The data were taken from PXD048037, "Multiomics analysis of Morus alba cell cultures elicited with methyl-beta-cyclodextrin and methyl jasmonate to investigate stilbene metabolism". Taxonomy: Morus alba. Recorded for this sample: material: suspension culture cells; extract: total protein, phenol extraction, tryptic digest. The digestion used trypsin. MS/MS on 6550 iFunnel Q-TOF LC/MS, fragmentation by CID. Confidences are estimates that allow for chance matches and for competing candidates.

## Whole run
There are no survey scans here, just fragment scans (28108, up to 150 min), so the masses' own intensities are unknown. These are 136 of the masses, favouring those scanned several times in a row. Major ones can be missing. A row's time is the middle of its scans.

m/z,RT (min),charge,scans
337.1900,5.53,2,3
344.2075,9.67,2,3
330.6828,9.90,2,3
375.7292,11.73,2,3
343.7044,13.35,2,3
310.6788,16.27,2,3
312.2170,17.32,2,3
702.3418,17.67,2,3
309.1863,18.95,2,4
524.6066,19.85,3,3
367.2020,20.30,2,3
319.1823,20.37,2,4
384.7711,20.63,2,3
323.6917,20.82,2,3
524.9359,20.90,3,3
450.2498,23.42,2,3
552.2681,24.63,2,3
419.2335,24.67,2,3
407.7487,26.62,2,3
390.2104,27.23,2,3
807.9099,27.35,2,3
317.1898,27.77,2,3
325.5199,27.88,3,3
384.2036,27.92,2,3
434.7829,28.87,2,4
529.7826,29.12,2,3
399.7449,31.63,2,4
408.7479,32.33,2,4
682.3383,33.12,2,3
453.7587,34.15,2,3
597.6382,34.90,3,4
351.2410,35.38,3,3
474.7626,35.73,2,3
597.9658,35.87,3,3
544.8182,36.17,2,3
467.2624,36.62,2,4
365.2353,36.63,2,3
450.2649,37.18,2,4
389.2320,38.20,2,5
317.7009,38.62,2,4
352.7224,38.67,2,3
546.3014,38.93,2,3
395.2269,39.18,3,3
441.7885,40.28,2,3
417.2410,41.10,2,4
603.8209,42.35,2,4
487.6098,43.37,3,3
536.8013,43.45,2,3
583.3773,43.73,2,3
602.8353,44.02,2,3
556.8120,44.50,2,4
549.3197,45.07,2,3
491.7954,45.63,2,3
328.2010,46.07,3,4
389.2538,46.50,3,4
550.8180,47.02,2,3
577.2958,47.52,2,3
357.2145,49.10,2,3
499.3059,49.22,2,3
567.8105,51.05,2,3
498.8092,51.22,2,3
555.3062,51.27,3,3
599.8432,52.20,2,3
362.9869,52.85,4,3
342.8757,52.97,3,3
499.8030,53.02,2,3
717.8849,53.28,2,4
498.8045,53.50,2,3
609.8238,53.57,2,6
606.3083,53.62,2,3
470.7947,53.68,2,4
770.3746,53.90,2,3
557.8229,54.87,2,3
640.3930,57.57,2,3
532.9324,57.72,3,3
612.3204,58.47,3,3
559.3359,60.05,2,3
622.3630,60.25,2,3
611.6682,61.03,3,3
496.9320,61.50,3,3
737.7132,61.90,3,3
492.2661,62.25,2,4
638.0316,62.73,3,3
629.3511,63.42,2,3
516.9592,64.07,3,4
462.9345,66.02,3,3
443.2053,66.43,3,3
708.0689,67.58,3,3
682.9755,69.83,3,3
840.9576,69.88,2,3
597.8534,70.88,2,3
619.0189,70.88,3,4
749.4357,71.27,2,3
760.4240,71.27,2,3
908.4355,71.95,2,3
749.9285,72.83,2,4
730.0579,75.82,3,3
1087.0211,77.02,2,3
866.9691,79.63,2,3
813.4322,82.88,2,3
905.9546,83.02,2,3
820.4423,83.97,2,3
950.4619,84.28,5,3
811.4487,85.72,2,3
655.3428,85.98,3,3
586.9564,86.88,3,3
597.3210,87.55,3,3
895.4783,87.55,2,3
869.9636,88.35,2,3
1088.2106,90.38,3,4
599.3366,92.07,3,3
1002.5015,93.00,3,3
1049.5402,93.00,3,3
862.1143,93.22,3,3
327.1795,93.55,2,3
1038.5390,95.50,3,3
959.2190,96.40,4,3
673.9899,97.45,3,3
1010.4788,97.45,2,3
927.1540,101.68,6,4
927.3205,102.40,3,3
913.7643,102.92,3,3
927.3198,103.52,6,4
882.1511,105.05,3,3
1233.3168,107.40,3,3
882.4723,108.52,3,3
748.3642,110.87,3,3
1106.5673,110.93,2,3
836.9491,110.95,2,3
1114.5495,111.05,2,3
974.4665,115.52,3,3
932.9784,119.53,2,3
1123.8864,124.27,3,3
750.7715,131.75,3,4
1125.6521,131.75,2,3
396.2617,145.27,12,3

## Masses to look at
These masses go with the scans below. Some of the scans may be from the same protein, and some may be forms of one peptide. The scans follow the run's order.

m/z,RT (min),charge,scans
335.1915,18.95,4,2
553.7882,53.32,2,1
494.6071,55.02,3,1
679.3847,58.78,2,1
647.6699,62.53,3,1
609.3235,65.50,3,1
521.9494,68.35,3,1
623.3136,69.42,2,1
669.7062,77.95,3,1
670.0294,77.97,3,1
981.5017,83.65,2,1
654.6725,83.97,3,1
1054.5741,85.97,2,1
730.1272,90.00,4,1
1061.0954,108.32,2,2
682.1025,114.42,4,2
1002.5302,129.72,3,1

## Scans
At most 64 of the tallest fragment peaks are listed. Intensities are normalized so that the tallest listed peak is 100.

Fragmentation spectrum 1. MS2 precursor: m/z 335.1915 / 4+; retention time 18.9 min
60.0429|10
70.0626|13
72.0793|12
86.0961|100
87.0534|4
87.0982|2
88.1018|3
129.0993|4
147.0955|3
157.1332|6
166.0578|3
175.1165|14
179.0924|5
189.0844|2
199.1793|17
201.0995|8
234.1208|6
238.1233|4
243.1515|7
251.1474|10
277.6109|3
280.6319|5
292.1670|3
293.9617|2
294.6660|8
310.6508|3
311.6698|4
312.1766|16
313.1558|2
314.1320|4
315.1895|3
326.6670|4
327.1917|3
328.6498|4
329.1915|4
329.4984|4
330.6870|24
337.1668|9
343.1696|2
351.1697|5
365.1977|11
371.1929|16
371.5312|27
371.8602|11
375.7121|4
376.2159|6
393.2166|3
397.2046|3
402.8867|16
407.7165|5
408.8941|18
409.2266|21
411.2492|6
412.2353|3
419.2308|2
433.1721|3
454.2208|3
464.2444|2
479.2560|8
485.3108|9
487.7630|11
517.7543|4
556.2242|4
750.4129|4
Candidate peptides:
- ILHHSPELVHR (firm)
From: Putative G3BP-like protein (L484_019077, W9S1W5, Morus notabilis)
Assignments: 175.1165 = y1 +R, 312.1766 = y2 +H, 411.2492 = y3 +V, 327.1917 = y5++ +EL, 750.4129 = y6 +P, 375.7121 = y6++, 419.2308 = y7++ +S, 487.7630 = y8++ +H, 371.1929 = y9+++ +H, 408.8941 = y10+++ +L, 251.1474 = b4++, 294.6660 = b5++ +S, 407.7165 = b7++ +PE, 479.2560 = y8-NH3++, 199.1793 = a2, 330.6870 = prec-H2O++++, 314.1320 = int. SPE, 60.0429 = immonium S, 70.0626 = immonium P, 72.0793 = immonium V, 86.0961 = immonium L/I, 87.0982 = immonium L/I iso1, 409.2266 = y10+++ iso1

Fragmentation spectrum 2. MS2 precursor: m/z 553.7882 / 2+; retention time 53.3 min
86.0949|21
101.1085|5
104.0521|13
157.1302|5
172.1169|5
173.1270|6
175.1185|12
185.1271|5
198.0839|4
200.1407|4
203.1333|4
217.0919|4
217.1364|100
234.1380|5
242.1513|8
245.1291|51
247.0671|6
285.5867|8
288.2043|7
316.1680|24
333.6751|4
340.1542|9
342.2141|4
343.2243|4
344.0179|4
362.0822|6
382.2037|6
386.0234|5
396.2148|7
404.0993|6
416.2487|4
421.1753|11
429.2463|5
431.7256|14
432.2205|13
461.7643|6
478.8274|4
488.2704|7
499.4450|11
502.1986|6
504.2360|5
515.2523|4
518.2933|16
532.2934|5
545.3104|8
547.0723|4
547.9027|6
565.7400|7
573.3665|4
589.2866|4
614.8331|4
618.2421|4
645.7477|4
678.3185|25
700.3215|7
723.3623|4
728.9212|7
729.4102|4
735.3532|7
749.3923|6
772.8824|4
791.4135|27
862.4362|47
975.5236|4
Candidate peptides:
- MIAIC(cam)TELR (firm)
From: 3-phosphoshikimate 1-carboxyvinyltransferase (L484_025581, W9RXC5, Morus notabilis)
Assignments: 175.1185 = y1 +R, 288.2043 = y2 +L, 518.2933 = y4 +TE, 678.3185 = y5 +C(cam), 791.4135 = y6 +I, 396.2148 = y6++, 862.4362 = y7 +A, 431.7256 = y7++, 975.5236 = y8 +I, 488.2704 = y8++, 245.1291 = b2 +MI, 316.1680 = b3 +A, 429.2463 = b4 +I, 589.2866 = b5 +C(cam), 217.1364 = a2, 185.1271 = int. IA, 86.0949 = immonium L/I, 104.0521 = immonium M

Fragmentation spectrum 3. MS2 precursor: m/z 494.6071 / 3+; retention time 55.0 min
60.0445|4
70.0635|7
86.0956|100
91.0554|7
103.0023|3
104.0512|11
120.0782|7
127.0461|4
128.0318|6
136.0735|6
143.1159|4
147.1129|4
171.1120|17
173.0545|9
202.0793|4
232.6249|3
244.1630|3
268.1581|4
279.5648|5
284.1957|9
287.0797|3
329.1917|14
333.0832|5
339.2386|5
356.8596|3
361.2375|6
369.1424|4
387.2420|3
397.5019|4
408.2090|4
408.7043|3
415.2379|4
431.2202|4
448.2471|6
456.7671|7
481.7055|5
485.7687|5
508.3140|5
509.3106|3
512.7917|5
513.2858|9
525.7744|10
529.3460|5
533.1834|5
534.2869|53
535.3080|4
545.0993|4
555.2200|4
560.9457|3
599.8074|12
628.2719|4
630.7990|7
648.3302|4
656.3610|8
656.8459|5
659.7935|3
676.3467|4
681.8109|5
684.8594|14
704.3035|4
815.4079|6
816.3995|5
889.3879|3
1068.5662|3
Candidate peptides:
- IGIMPGYIHK(carb)PGR (fair)
From: Succinyl-CoA ligase [ADP-forming] subunit alpha-1 (L484_007391, W9QCM0, Morus notabilis), if the peptide is right
Assignments: 329.1917 = y3 +PGR, 485.7687 = y8++, 534.2869 = y9++ +P, 599.8074 = y10++ +M, 684.8594 = y12++ +GI, 171.1120 = b2 +IG, 284.1957 = b3 +I, 415.2379 = b4 +M, 525.7744 = y9-NH3++, 676.3467 = y12-NH3++, 143.1159 = a2, 387.2420 = a4, 70.0635 = immonium P, 86.0956 = immonium L/I, 104.0512 = immonium M, 136.0735 = immonium Y

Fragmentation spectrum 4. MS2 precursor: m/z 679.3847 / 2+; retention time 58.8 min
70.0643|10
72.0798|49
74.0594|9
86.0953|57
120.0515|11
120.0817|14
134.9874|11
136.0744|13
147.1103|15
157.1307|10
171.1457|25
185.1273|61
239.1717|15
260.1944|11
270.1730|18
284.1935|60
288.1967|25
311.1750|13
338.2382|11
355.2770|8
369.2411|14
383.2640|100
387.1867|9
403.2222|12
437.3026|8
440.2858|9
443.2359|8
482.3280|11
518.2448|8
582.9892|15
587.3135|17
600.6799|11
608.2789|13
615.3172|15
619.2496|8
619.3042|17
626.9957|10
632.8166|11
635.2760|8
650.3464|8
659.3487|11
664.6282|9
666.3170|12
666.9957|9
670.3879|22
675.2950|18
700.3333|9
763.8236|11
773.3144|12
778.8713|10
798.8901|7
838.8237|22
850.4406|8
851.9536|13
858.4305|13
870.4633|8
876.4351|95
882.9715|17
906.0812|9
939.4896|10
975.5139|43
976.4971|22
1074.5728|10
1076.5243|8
Candidate peptides:
- IAVVVGTVTDDIR (firm)
From: 60S ribosomal protein L18-2 (L484_001132, W9RVZ7, Morus notabilis)
Assignments: 288.1967 = y2 +IR, 403.2222 = y3 +D, 518.2448 = y4 +D, 619.3042 = y5 +T, 876.4351 = y8 +GTV, 975.5139 = y9 +V, 1074.5728 = y10 +V, 587.3135 = y11++ +V, 185.1273 = b2 +IA, 284.1935 = b3 +V, 383.2640 = b4 +V, 482.3280 = b5 +V, 858.4305 = y8-H2O, 157.1307 = a2, 670.3879 = prec-H2O++, 72.0798 = immonium V, 74.0594 = immonium T, 86.0953 = immonium L/I

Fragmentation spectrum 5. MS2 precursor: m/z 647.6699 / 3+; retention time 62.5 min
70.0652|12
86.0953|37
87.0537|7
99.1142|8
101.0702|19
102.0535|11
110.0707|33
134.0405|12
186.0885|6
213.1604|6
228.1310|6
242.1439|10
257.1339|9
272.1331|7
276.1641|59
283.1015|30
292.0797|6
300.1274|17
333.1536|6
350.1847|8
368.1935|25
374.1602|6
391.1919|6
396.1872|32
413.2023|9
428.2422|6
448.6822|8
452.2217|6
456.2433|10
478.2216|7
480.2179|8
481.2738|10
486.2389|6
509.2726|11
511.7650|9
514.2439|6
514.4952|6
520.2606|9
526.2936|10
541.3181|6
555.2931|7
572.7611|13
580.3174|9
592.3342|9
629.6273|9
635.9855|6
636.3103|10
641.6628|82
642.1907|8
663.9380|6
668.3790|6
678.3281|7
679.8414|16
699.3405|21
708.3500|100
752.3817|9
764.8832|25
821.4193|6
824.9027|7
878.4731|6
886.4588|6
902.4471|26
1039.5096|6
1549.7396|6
Candidate peptides:
- QGNLLGTAFHPELTADTR (firm)
From: glutaminase (L484_007670, W9RH61, Morus notabilis)
Assignments: 276.1641 = y2 +TR, 391.1919 = y3 +D, 902.4471 = y8, 1039.5096 = y9 +H, 679.8414 = y12++ +TAF, 708.3500 = y13++ +G, 764.8832 = y14++ +L, 821.4193 = y15++ +L, 186.0885 = b2 +QG, 300.1274 = b3 +N, 413.2023 = b4 +L, 526.2936 = b5 +L, 520.2606 = b10++, 374.1602 = y3-NH3, 699.3405 = y13-H2O++, 283.1015 = b3-NH3, 396.1872 = b4-NH3, 509.2726 = b5-NH3, 824.9027 = b16-NH3++, 101.0702 = a1, 272.1331 = a3, 641.6628 = prec-H2O+++, 228.1310 = int. NL, 70.0652 = immonium P, 86.0953 = immonium L/I, 87.0537 = immonium N, 102.0535 = immonium E, 110.0707 = immonium H

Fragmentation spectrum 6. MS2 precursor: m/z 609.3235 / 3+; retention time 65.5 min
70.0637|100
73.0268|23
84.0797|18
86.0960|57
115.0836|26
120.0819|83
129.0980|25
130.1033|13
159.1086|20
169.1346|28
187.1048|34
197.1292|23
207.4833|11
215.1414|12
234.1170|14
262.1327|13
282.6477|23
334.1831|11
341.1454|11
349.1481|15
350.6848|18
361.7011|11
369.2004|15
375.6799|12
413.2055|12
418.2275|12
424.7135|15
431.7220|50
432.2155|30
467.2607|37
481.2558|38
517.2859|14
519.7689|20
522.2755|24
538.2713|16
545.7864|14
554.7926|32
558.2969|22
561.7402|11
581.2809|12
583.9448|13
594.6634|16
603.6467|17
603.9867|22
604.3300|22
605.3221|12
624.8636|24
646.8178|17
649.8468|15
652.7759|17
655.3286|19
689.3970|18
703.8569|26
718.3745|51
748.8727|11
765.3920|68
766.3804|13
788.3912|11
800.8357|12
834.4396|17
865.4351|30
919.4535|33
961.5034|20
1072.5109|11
Candidate peptides:
- GGTEHLGLPVFNSVAEAK (good)
From: Succinyl-CoA ligase [ADP-forming] subunit alpha-1 (L484_007391, W9QCM0, Morus notabilis)
Assignments: 418.2275 = y4, 604.3300 = y6 +SV, 718.3745 = y7 +N, 865.4351 = y8 +F, 765.3920 = b8, 431.7220 = b9++ +P, 961.5034 = b10 +V, 481.2558 = b10++, 554.7926 = b11++ +F, 655.3286 = b13++ +NS, 350.6848 = y7-H2O++, 424.7135 = y8-NH3++, 522.2755 = y10-H2O++, 545.7864 = b11-H2O++, 646.8178 = b13-NH3++, 603.6467 = prec-NH3+++, 169.1346 = int. PV-CO, 197.1292 = int. PV, 349.1481 = int. FNS, 70.0637 = immonium P, 84.0797 = immonium K-NH3, 86.0960 = immonium L/I, 120.0819 = immonium F, 603.9867 = prec-NH3+++ iso1

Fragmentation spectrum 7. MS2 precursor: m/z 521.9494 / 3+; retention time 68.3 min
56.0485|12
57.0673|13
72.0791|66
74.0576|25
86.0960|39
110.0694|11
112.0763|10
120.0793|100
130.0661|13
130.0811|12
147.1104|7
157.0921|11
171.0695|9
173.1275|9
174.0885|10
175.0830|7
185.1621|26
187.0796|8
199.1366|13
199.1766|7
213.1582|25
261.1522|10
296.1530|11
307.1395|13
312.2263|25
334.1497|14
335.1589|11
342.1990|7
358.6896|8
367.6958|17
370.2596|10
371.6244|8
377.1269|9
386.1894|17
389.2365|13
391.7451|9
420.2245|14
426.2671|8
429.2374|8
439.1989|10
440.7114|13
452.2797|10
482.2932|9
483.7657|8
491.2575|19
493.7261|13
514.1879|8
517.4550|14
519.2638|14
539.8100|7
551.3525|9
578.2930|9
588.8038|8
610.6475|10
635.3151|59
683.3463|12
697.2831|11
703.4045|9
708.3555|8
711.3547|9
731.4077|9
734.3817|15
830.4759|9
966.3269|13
Candidate peptides: no peptide assigned

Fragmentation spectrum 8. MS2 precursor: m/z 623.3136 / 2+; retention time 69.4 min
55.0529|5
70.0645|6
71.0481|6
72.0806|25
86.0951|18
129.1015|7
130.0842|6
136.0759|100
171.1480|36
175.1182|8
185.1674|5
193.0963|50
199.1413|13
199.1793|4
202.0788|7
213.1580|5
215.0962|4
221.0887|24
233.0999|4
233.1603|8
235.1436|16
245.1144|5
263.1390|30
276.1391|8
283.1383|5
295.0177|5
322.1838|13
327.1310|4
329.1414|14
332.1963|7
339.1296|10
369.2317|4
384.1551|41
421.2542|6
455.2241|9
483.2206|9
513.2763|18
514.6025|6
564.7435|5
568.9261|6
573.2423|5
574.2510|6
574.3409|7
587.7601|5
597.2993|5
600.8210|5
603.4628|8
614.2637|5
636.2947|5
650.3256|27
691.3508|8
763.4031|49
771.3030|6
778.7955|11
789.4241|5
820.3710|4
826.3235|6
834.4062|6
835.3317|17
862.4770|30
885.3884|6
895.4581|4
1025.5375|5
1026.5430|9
Candidate peptides:
- GYYVLNDVFR (good)
From: Putative G3BP-like protein (L484_019077, W9S1W5, Morus notabilis)
Assignments: 175.1182 = y1 +R, 322.1838 = y2 +F, 421.2542 = y3 +V, 650.3256 = y5 +ND, 763.4031 = y6 +L, 862.4770 = y7 +V, 1025.5375 = y8 +Y, 513.2763 = y8++, 221.0887 = b2 +GY, 384.1551 = b3 +Y, 483.2206 = b4 +V, 193.0963 = a2, 455.2241 = a4, 213.1580 = int. VL, 235.1436 = int. YV-CO, 263.1390 = int. YV, 327.1310 = int. YY, 329.1414 = int. NDV, 72.0806 = immonium V, 86.0951 = immonium L/I, 136.0759 = immonium Y

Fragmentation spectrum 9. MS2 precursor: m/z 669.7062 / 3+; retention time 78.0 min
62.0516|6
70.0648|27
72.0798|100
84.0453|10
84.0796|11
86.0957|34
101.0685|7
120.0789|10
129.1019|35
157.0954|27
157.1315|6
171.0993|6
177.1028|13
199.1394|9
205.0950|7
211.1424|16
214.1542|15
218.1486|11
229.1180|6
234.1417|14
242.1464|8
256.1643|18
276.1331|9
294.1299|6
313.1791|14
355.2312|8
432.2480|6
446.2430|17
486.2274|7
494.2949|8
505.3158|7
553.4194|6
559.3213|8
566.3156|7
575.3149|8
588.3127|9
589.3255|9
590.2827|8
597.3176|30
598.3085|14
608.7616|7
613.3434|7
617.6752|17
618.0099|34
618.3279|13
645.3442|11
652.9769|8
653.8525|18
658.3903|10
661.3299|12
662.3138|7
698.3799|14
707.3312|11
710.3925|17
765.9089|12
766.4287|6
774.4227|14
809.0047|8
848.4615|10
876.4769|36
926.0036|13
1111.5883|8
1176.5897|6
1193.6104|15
Candidate peptides:
- GVVGFQLLPNGNIVLHDSK (firm)
From: Epidermis-specific secreted glycoprotein EP1 (L484_018658, W9S9U6, Morus notabilis)
Assignments: 234.1417 = y2 +SK, 486.2274 = y4 +HD, 698.3799 = y6 +VL, 1193.6104 = y11, 597.3176 = y11++, 653.8525 = y12++ +L, 710.3925 = y13++ +L, 774.4227 = y14++ +Q, 876.4769 = y16++ +GF, 926.0036 = y17++ +V, 617.6752 = y17+++, 157.0954 = b2 +GV, 256.1643 = b3 +V, 313.1791 = b4 +G, 588.3127 = b6 +FQ, 1176.5897 = y11-NH3, 645.3442 = y12-NH3++, 765.9089 = y14-NH3++, 129.1019 = a2, 177.1028 = int. GF-CO, 205.0950 = int. GF, 211.1424 = int. LP, 214.1542 = int. QL-CO, 242.1464 = int. QL, 276.1331 = int. FQ, 355.2312 = int. QLL, 70.0648 = immonium P, 72.0798 = immonium V, 84.0453 = immonium Q-NH3, 84.0796 = immonium K-NH3, 86.0957 = immonium L/I, 120.0789 = immonium F, 618.0099 = y17+++ iso1

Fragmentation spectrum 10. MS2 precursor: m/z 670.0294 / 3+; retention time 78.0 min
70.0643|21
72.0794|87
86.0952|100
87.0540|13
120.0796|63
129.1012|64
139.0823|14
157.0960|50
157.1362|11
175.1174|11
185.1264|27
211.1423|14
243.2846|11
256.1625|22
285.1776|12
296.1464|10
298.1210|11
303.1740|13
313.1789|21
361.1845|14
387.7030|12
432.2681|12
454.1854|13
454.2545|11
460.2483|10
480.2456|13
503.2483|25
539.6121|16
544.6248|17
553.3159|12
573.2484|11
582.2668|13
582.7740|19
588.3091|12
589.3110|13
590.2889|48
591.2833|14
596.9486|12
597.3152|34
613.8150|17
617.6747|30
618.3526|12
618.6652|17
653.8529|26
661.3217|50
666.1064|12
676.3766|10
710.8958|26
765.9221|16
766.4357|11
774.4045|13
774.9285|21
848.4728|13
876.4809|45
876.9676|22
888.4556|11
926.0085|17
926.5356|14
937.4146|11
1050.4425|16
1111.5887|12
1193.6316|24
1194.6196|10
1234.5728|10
Candidate peptides: no confident match

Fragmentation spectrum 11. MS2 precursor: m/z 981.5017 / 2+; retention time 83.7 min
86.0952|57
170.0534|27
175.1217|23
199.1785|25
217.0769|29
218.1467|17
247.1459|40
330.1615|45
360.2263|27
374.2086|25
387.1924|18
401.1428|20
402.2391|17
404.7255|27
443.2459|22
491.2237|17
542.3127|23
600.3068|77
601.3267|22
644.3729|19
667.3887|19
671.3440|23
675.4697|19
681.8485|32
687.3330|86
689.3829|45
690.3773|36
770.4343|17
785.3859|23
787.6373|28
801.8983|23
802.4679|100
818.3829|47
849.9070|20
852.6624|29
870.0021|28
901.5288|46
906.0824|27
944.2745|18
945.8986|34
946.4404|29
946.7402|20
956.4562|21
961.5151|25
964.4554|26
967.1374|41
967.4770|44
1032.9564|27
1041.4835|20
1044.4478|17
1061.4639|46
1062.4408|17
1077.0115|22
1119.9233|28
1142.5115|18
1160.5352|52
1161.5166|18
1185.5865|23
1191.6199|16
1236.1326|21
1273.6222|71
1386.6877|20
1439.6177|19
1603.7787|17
Candidate peptides:
- VFISELLVDQMSPEAQR (firm)
From: 2-oxoadipate dioxygenase/decarboxylase (L484_021088, W9R1L8, Morus notabilis)
Assignments: 175.1217 = y1 +R, 374.2086 = y3 +AQ, 600.3068 = y5 +PE, 687.3330 = y6 +S, 818.3829 = y7 +M, 946.4404 = y8 +Q, 1061.4639 = y9 +D, 1160.5352 = y10 +V, 1273.6222 = y11 +L, 1386.6877 = y12 +L, 801.8983 = y14++ +SE, 247.1459 = b2 +VF, 360.2263 = b3 +I, 689.3829 = b6 +SEL, 802.4679 = b7 +L, 901.5288 = b8 +V, 1044.4478 = y9-NH3, 1142.5115 = y10-H2O, 849.9070 = y15-NH3++, 443.2459 = int. ISEL, 86.0952 = immonium L/I

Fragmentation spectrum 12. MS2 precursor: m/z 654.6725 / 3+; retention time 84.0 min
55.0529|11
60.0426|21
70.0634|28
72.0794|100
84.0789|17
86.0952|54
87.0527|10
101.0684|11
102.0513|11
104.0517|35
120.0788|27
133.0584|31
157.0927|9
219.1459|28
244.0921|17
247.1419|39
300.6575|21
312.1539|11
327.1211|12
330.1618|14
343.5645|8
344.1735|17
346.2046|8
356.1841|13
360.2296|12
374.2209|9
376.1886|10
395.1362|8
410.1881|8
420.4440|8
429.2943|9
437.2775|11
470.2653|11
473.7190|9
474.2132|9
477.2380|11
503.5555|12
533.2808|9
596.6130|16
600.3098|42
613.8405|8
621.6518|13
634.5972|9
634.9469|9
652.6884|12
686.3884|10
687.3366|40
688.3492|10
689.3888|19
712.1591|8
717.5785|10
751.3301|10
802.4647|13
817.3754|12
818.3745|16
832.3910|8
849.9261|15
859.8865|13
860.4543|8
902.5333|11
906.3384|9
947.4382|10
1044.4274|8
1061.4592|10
The same neutral mass as scan 11, in a different charge state and at about the same time. The peaks in common include scan 11's b2, b3, b6, b7, y5, y6, y7 and y9.
Candidate peptides:
- VFISELLVDQMSPEAQR (firm)
From: 2-oxoadipate dioxygenase/decarboxylase (L484_021088, W9R1L8, Morus notabilis)
Assignments: 374.2209 = y3 +AQR, 600.3098 = y5 +PE, 300.6575 = y5++, 687.3366 = y6 +S, 344.1735 = y6++, 818.3745 = y7 +M, 473.7190 = y8++ +Q, 1061.4592 = y9 +D, 247.1419 = b2 +VF, 360.2296 = b3 +I, 689.3888 = b6 +SEL, 802.4647 = b7 +L, 1044.4274 = y9-NH3, 849.9261 = y15-NH3++, 219.1459 = a2, 244.0921 = int. DQ, 312.1539 = int. ISE-H2O, 330.1618 = int. ISE, 70.0634 = immonium P, 72.0794 = immonium V, 86.0952 = immonium L/I, 104.0517 = immonium M, 120.0788 = immonium F

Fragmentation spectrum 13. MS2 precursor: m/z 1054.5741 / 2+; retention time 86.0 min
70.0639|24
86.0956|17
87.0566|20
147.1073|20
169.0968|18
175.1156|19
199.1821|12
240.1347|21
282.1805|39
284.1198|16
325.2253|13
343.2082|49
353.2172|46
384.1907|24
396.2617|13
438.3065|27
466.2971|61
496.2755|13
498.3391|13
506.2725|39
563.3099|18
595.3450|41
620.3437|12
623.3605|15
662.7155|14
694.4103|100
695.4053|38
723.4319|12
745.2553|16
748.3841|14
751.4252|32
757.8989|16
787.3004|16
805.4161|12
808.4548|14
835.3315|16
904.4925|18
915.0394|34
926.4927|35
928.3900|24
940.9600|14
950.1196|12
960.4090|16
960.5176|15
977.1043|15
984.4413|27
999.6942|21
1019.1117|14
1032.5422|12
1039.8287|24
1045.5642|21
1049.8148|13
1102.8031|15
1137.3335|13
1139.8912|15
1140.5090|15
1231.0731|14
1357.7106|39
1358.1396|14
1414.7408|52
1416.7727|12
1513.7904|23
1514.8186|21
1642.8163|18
Candidate peptides:
- APAILEVGPEVQVLADYPAR (firm)
From: glutaminase (L484_007670, W9RH61, Morus notabilis)
Assignments: 175.1156 = y1 +R, 343.2082 = y3 +PA, 506.2725 = y4 +Y, 805.4161 = y7 +LAD, 904.4925 = y8 +V, 1032.5422 = y9 +Q, 1357.7106 = y12 +PEV, 1414.7408 = y13 +G, 1513.7904 = y14 +V, 1642.8163 = y15 +E, 169.0968 = b2 +AP, 240.1347 = b3 +A, 353.2172 = b4 +I, 466.2971 = b5 +L, 595.3450 = b6 +E, 694.4103 = b7 +V, 751.4252 = b8 +G, 748.3841 = y14-H2O++, 926.4927 = y17-NH3++, 325.2253 = a4, 438.3065 = a5, 1045.5642 = prec-H2O++, 282.1805 = int. PAI, 70.0639 = immonium P, 86.0956 = immonium L/I

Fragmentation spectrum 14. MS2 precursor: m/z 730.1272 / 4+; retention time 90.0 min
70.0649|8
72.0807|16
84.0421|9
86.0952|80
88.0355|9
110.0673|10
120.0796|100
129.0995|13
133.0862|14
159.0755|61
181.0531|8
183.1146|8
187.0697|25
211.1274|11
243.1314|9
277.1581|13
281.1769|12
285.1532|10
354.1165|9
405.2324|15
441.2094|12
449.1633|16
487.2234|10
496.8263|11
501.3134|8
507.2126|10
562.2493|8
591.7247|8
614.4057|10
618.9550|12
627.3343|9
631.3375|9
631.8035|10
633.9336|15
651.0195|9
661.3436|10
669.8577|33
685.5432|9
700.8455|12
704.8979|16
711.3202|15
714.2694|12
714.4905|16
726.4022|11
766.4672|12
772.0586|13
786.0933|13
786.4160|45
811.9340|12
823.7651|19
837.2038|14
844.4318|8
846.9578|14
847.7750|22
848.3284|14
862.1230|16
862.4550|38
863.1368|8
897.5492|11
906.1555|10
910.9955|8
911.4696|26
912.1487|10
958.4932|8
Candidate peptides:
- DAFDLYDVDK(carb)NGLISAEELHKVLNR (speculative)
- DAFDLYDVDKNGLISAEELHK(carb)VLNR (speculative)
The fragments leave the site open.
From: Putative calcium-binding protein CML27 (L484_017382, W9R519, Morus notabilis), if the peptide is right
Assignments (first sequence): 501.3134 = y4, 766.4672 = y6 +HK, 704.8979 = y12++, 846.9578 = y15++ +NGL, 786.0933 = y20+++, 823.7651 = y21+++ +L, 862.1230 = y22+++ +D, 187.0697 = b2 +DA, 449.1633 = b4 +FD, 562.2493 = b5 +L, 159.0755 = a2, 285.1532 = int. NGL, 72.0807 = immonium V, 86.0952 = immonium L/I, 120.0796 = immonium F, 862.4550 = y22+++ iso1

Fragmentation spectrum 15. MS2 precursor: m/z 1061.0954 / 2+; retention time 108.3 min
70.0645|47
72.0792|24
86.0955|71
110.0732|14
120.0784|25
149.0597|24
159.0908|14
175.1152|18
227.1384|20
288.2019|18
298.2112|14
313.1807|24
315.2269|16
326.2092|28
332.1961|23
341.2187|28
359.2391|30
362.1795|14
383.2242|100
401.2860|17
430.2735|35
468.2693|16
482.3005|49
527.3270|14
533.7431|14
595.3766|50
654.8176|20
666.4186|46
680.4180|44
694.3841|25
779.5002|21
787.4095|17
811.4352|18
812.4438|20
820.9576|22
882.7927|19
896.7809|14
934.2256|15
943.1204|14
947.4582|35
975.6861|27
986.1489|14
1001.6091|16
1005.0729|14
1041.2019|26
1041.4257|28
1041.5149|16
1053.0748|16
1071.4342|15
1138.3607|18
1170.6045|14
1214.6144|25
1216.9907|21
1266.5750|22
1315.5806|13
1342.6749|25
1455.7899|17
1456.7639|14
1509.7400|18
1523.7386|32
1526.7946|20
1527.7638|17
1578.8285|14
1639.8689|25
Candidate peptides:
- (ac)-ALVGVLALQGSFNEHIAALR (firm)
From: glutaminase (L484_007670, W9RH61, Morus notabilis)
Assignments: 288.2019 = y2 +LR, 359.2391 = y3 +A, 430.2735 = y4 +A, 680.4180 = y6 +HI, 1214.6144 = y11, 1342.6749 = y12 +Q, 1455.7899 = y13 +L, 1526.7946 = y14 +A, 1639.8689 = y15 +L, 227.1384 = b2 +(ac)-AL, 326.2092 = b3 +V, 383.2242 = b4 +G, 482.3005 = b5 +V, 595.3766 = b6 +L, 666.4186 = b7 +A, 779.5002 = b8 +L, 1578.8285 = b15, 811.4352 = y15-H2O++, 298.2112 = a3, 341.2187 = int. GVLA, 72.0792 = immonium V, 86.0955 = immonium L/I, 110.0732 = immonium H, 120.0784 = immonium F

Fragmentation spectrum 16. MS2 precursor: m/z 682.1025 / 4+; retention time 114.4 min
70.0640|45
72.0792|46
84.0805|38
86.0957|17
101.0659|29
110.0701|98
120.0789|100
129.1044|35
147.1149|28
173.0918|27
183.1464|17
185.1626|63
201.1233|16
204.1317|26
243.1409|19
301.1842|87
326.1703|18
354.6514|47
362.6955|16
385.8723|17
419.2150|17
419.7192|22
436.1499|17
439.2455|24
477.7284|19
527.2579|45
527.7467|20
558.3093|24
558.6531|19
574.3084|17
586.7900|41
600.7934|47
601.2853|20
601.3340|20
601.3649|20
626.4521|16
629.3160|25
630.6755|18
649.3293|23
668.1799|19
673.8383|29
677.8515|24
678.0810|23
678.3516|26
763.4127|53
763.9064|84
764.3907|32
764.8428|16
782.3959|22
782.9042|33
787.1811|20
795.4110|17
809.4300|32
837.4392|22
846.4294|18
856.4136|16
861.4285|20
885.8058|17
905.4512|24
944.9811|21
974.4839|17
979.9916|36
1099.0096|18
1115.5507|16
Candidate peptides: no confident match

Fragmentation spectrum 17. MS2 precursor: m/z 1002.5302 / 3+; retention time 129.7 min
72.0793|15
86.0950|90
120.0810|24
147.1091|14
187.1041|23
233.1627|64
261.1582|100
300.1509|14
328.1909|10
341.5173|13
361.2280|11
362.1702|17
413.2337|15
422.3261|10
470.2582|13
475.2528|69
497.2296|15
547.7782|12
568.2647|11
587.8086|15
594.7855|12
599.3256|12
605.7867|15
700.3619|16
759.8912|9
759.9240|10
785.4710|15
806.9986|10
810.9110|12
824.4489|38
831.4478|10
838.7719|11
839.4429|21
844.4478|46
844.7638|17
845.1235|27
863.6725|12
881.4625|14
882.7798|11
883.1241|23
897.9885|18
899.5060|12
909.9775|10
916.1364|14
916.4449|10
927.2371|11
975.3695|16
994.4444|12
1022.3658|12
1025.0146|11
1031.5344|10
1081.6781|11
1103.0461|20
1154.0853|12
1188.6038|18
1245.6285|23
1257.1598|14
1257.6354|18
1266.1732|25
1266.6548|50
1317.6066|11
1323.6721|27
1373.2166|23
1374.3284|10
Candidate peptides:
- FLVDPQTEGIILIGEIGGTAEEDAAALIK and a sodium ion in place of a proton (+21.982 Da), position not fixed by the fragments (tentative)
From: Succinyl-CoA ligase [ADP-forming] subunit alpha-1 (L484_007391, W9QCM0, Morus notabilis), if the peptide is right
Assignments: 1188.6038 = y12, 1245.6285 = y13 +G, 1323.6721 = y26++, 882.7798 = y26+++, 1373.2166 = y27++ +V, 261.1582 = b2 +FL, 475.2528 = b4 +VD, 700.3619 = b6 +PQ, 1257.1598 = y25-H2O++, 1257.6354 = y25-NH3++, 233.1627 = a2, 72.0793 = immonium V, 86.0950 = immonium L/I, 120.0810 = immonium F

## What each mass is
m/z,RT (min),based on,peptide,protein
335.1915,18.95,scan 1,ILHHSPELVHR,Putative G3BP-like protein (W9S1W5)
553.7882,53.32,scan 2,MIAIC(cam)TELR,3-phosphoshikimate 1-carboxyvinyltransferase (W9RXC5)
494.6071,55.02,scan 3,IGIMPGYIHK(carb)PGR (uncertain),"Succinyl-CoA ligase [ADP-forming] subunit alpha-1 (W9QCM0), if the peptide is right"
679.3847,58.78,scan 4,IAVVVGTVTDDIR,60S ribosomal protein L18-2 (W9RVZ7)
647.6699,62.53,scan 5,QGNLLGTAFHPELTADTR,glutaminase (W9RH61)
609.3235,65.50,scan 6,GGTEHLGLPVFNSVAEAK,Succinyl-CoA ligase [ADP-forming] subunit alpha-1 (W9QCM0)
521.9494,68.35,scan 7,not assigned,-
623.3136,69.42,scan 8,GYYVLNDVFR,Putative G3BP-like protein (W9S1W5)
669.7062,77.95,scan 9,GVVGFQLLPNGNIVLHDSK,Epidermis-specific secreted glycoprotein EP1 (W9S9U6)
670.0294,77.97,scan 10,not assigned,-
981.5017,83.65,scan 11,VFISELLVDQMSPEAQR,2-oxoadipate dioxygenase/decarboxylase (W9R1L8)
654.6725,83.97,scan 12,VFISELLVDQMSPEAQR,2-oxoadipate dioxygenase/decarboxylase (W9R1L8)
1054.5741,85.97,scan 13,APAILEVGPEVQVLADYPAR,glutaminase (W9RH61)
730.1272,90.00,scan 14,DAFDLYDVDK(carb)NGLISAEELHKVLNR (only a guess),"Putative calcium-binding protein CML27 (W9R519), if the peptide is right"
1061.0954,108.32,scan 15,(ac)-ALVGVLALQGSFNEHIAALR,glutaminase (W9RH61)
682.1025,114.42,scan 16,not assigned,-
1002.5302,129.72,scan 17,"FLVDPQTEGIILIGEIGGTAEEDAAALIK plus a sodium ion in place of a proton (+21.982 Da), site not determined (only a guess)","Succinyl-CoA ligase [ADP-forming] subunit alpha-1 (W9QCM0), if the peptide is right"

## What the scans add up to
- Scans 1 and 8: 2 peptides of Putative G3BP-like protein (L484_019077, W9S1W5, Morus notabilis). These scans cover residues 22-32 and 147-156 of its 488 residues.
- Scans 5, 13 and 15: 3 peptides of glutaminase (L484_007670, W9RH61, Morus notabilis). These scans cover residues 2-21, 145-164 and 194-211 of its 251 residues.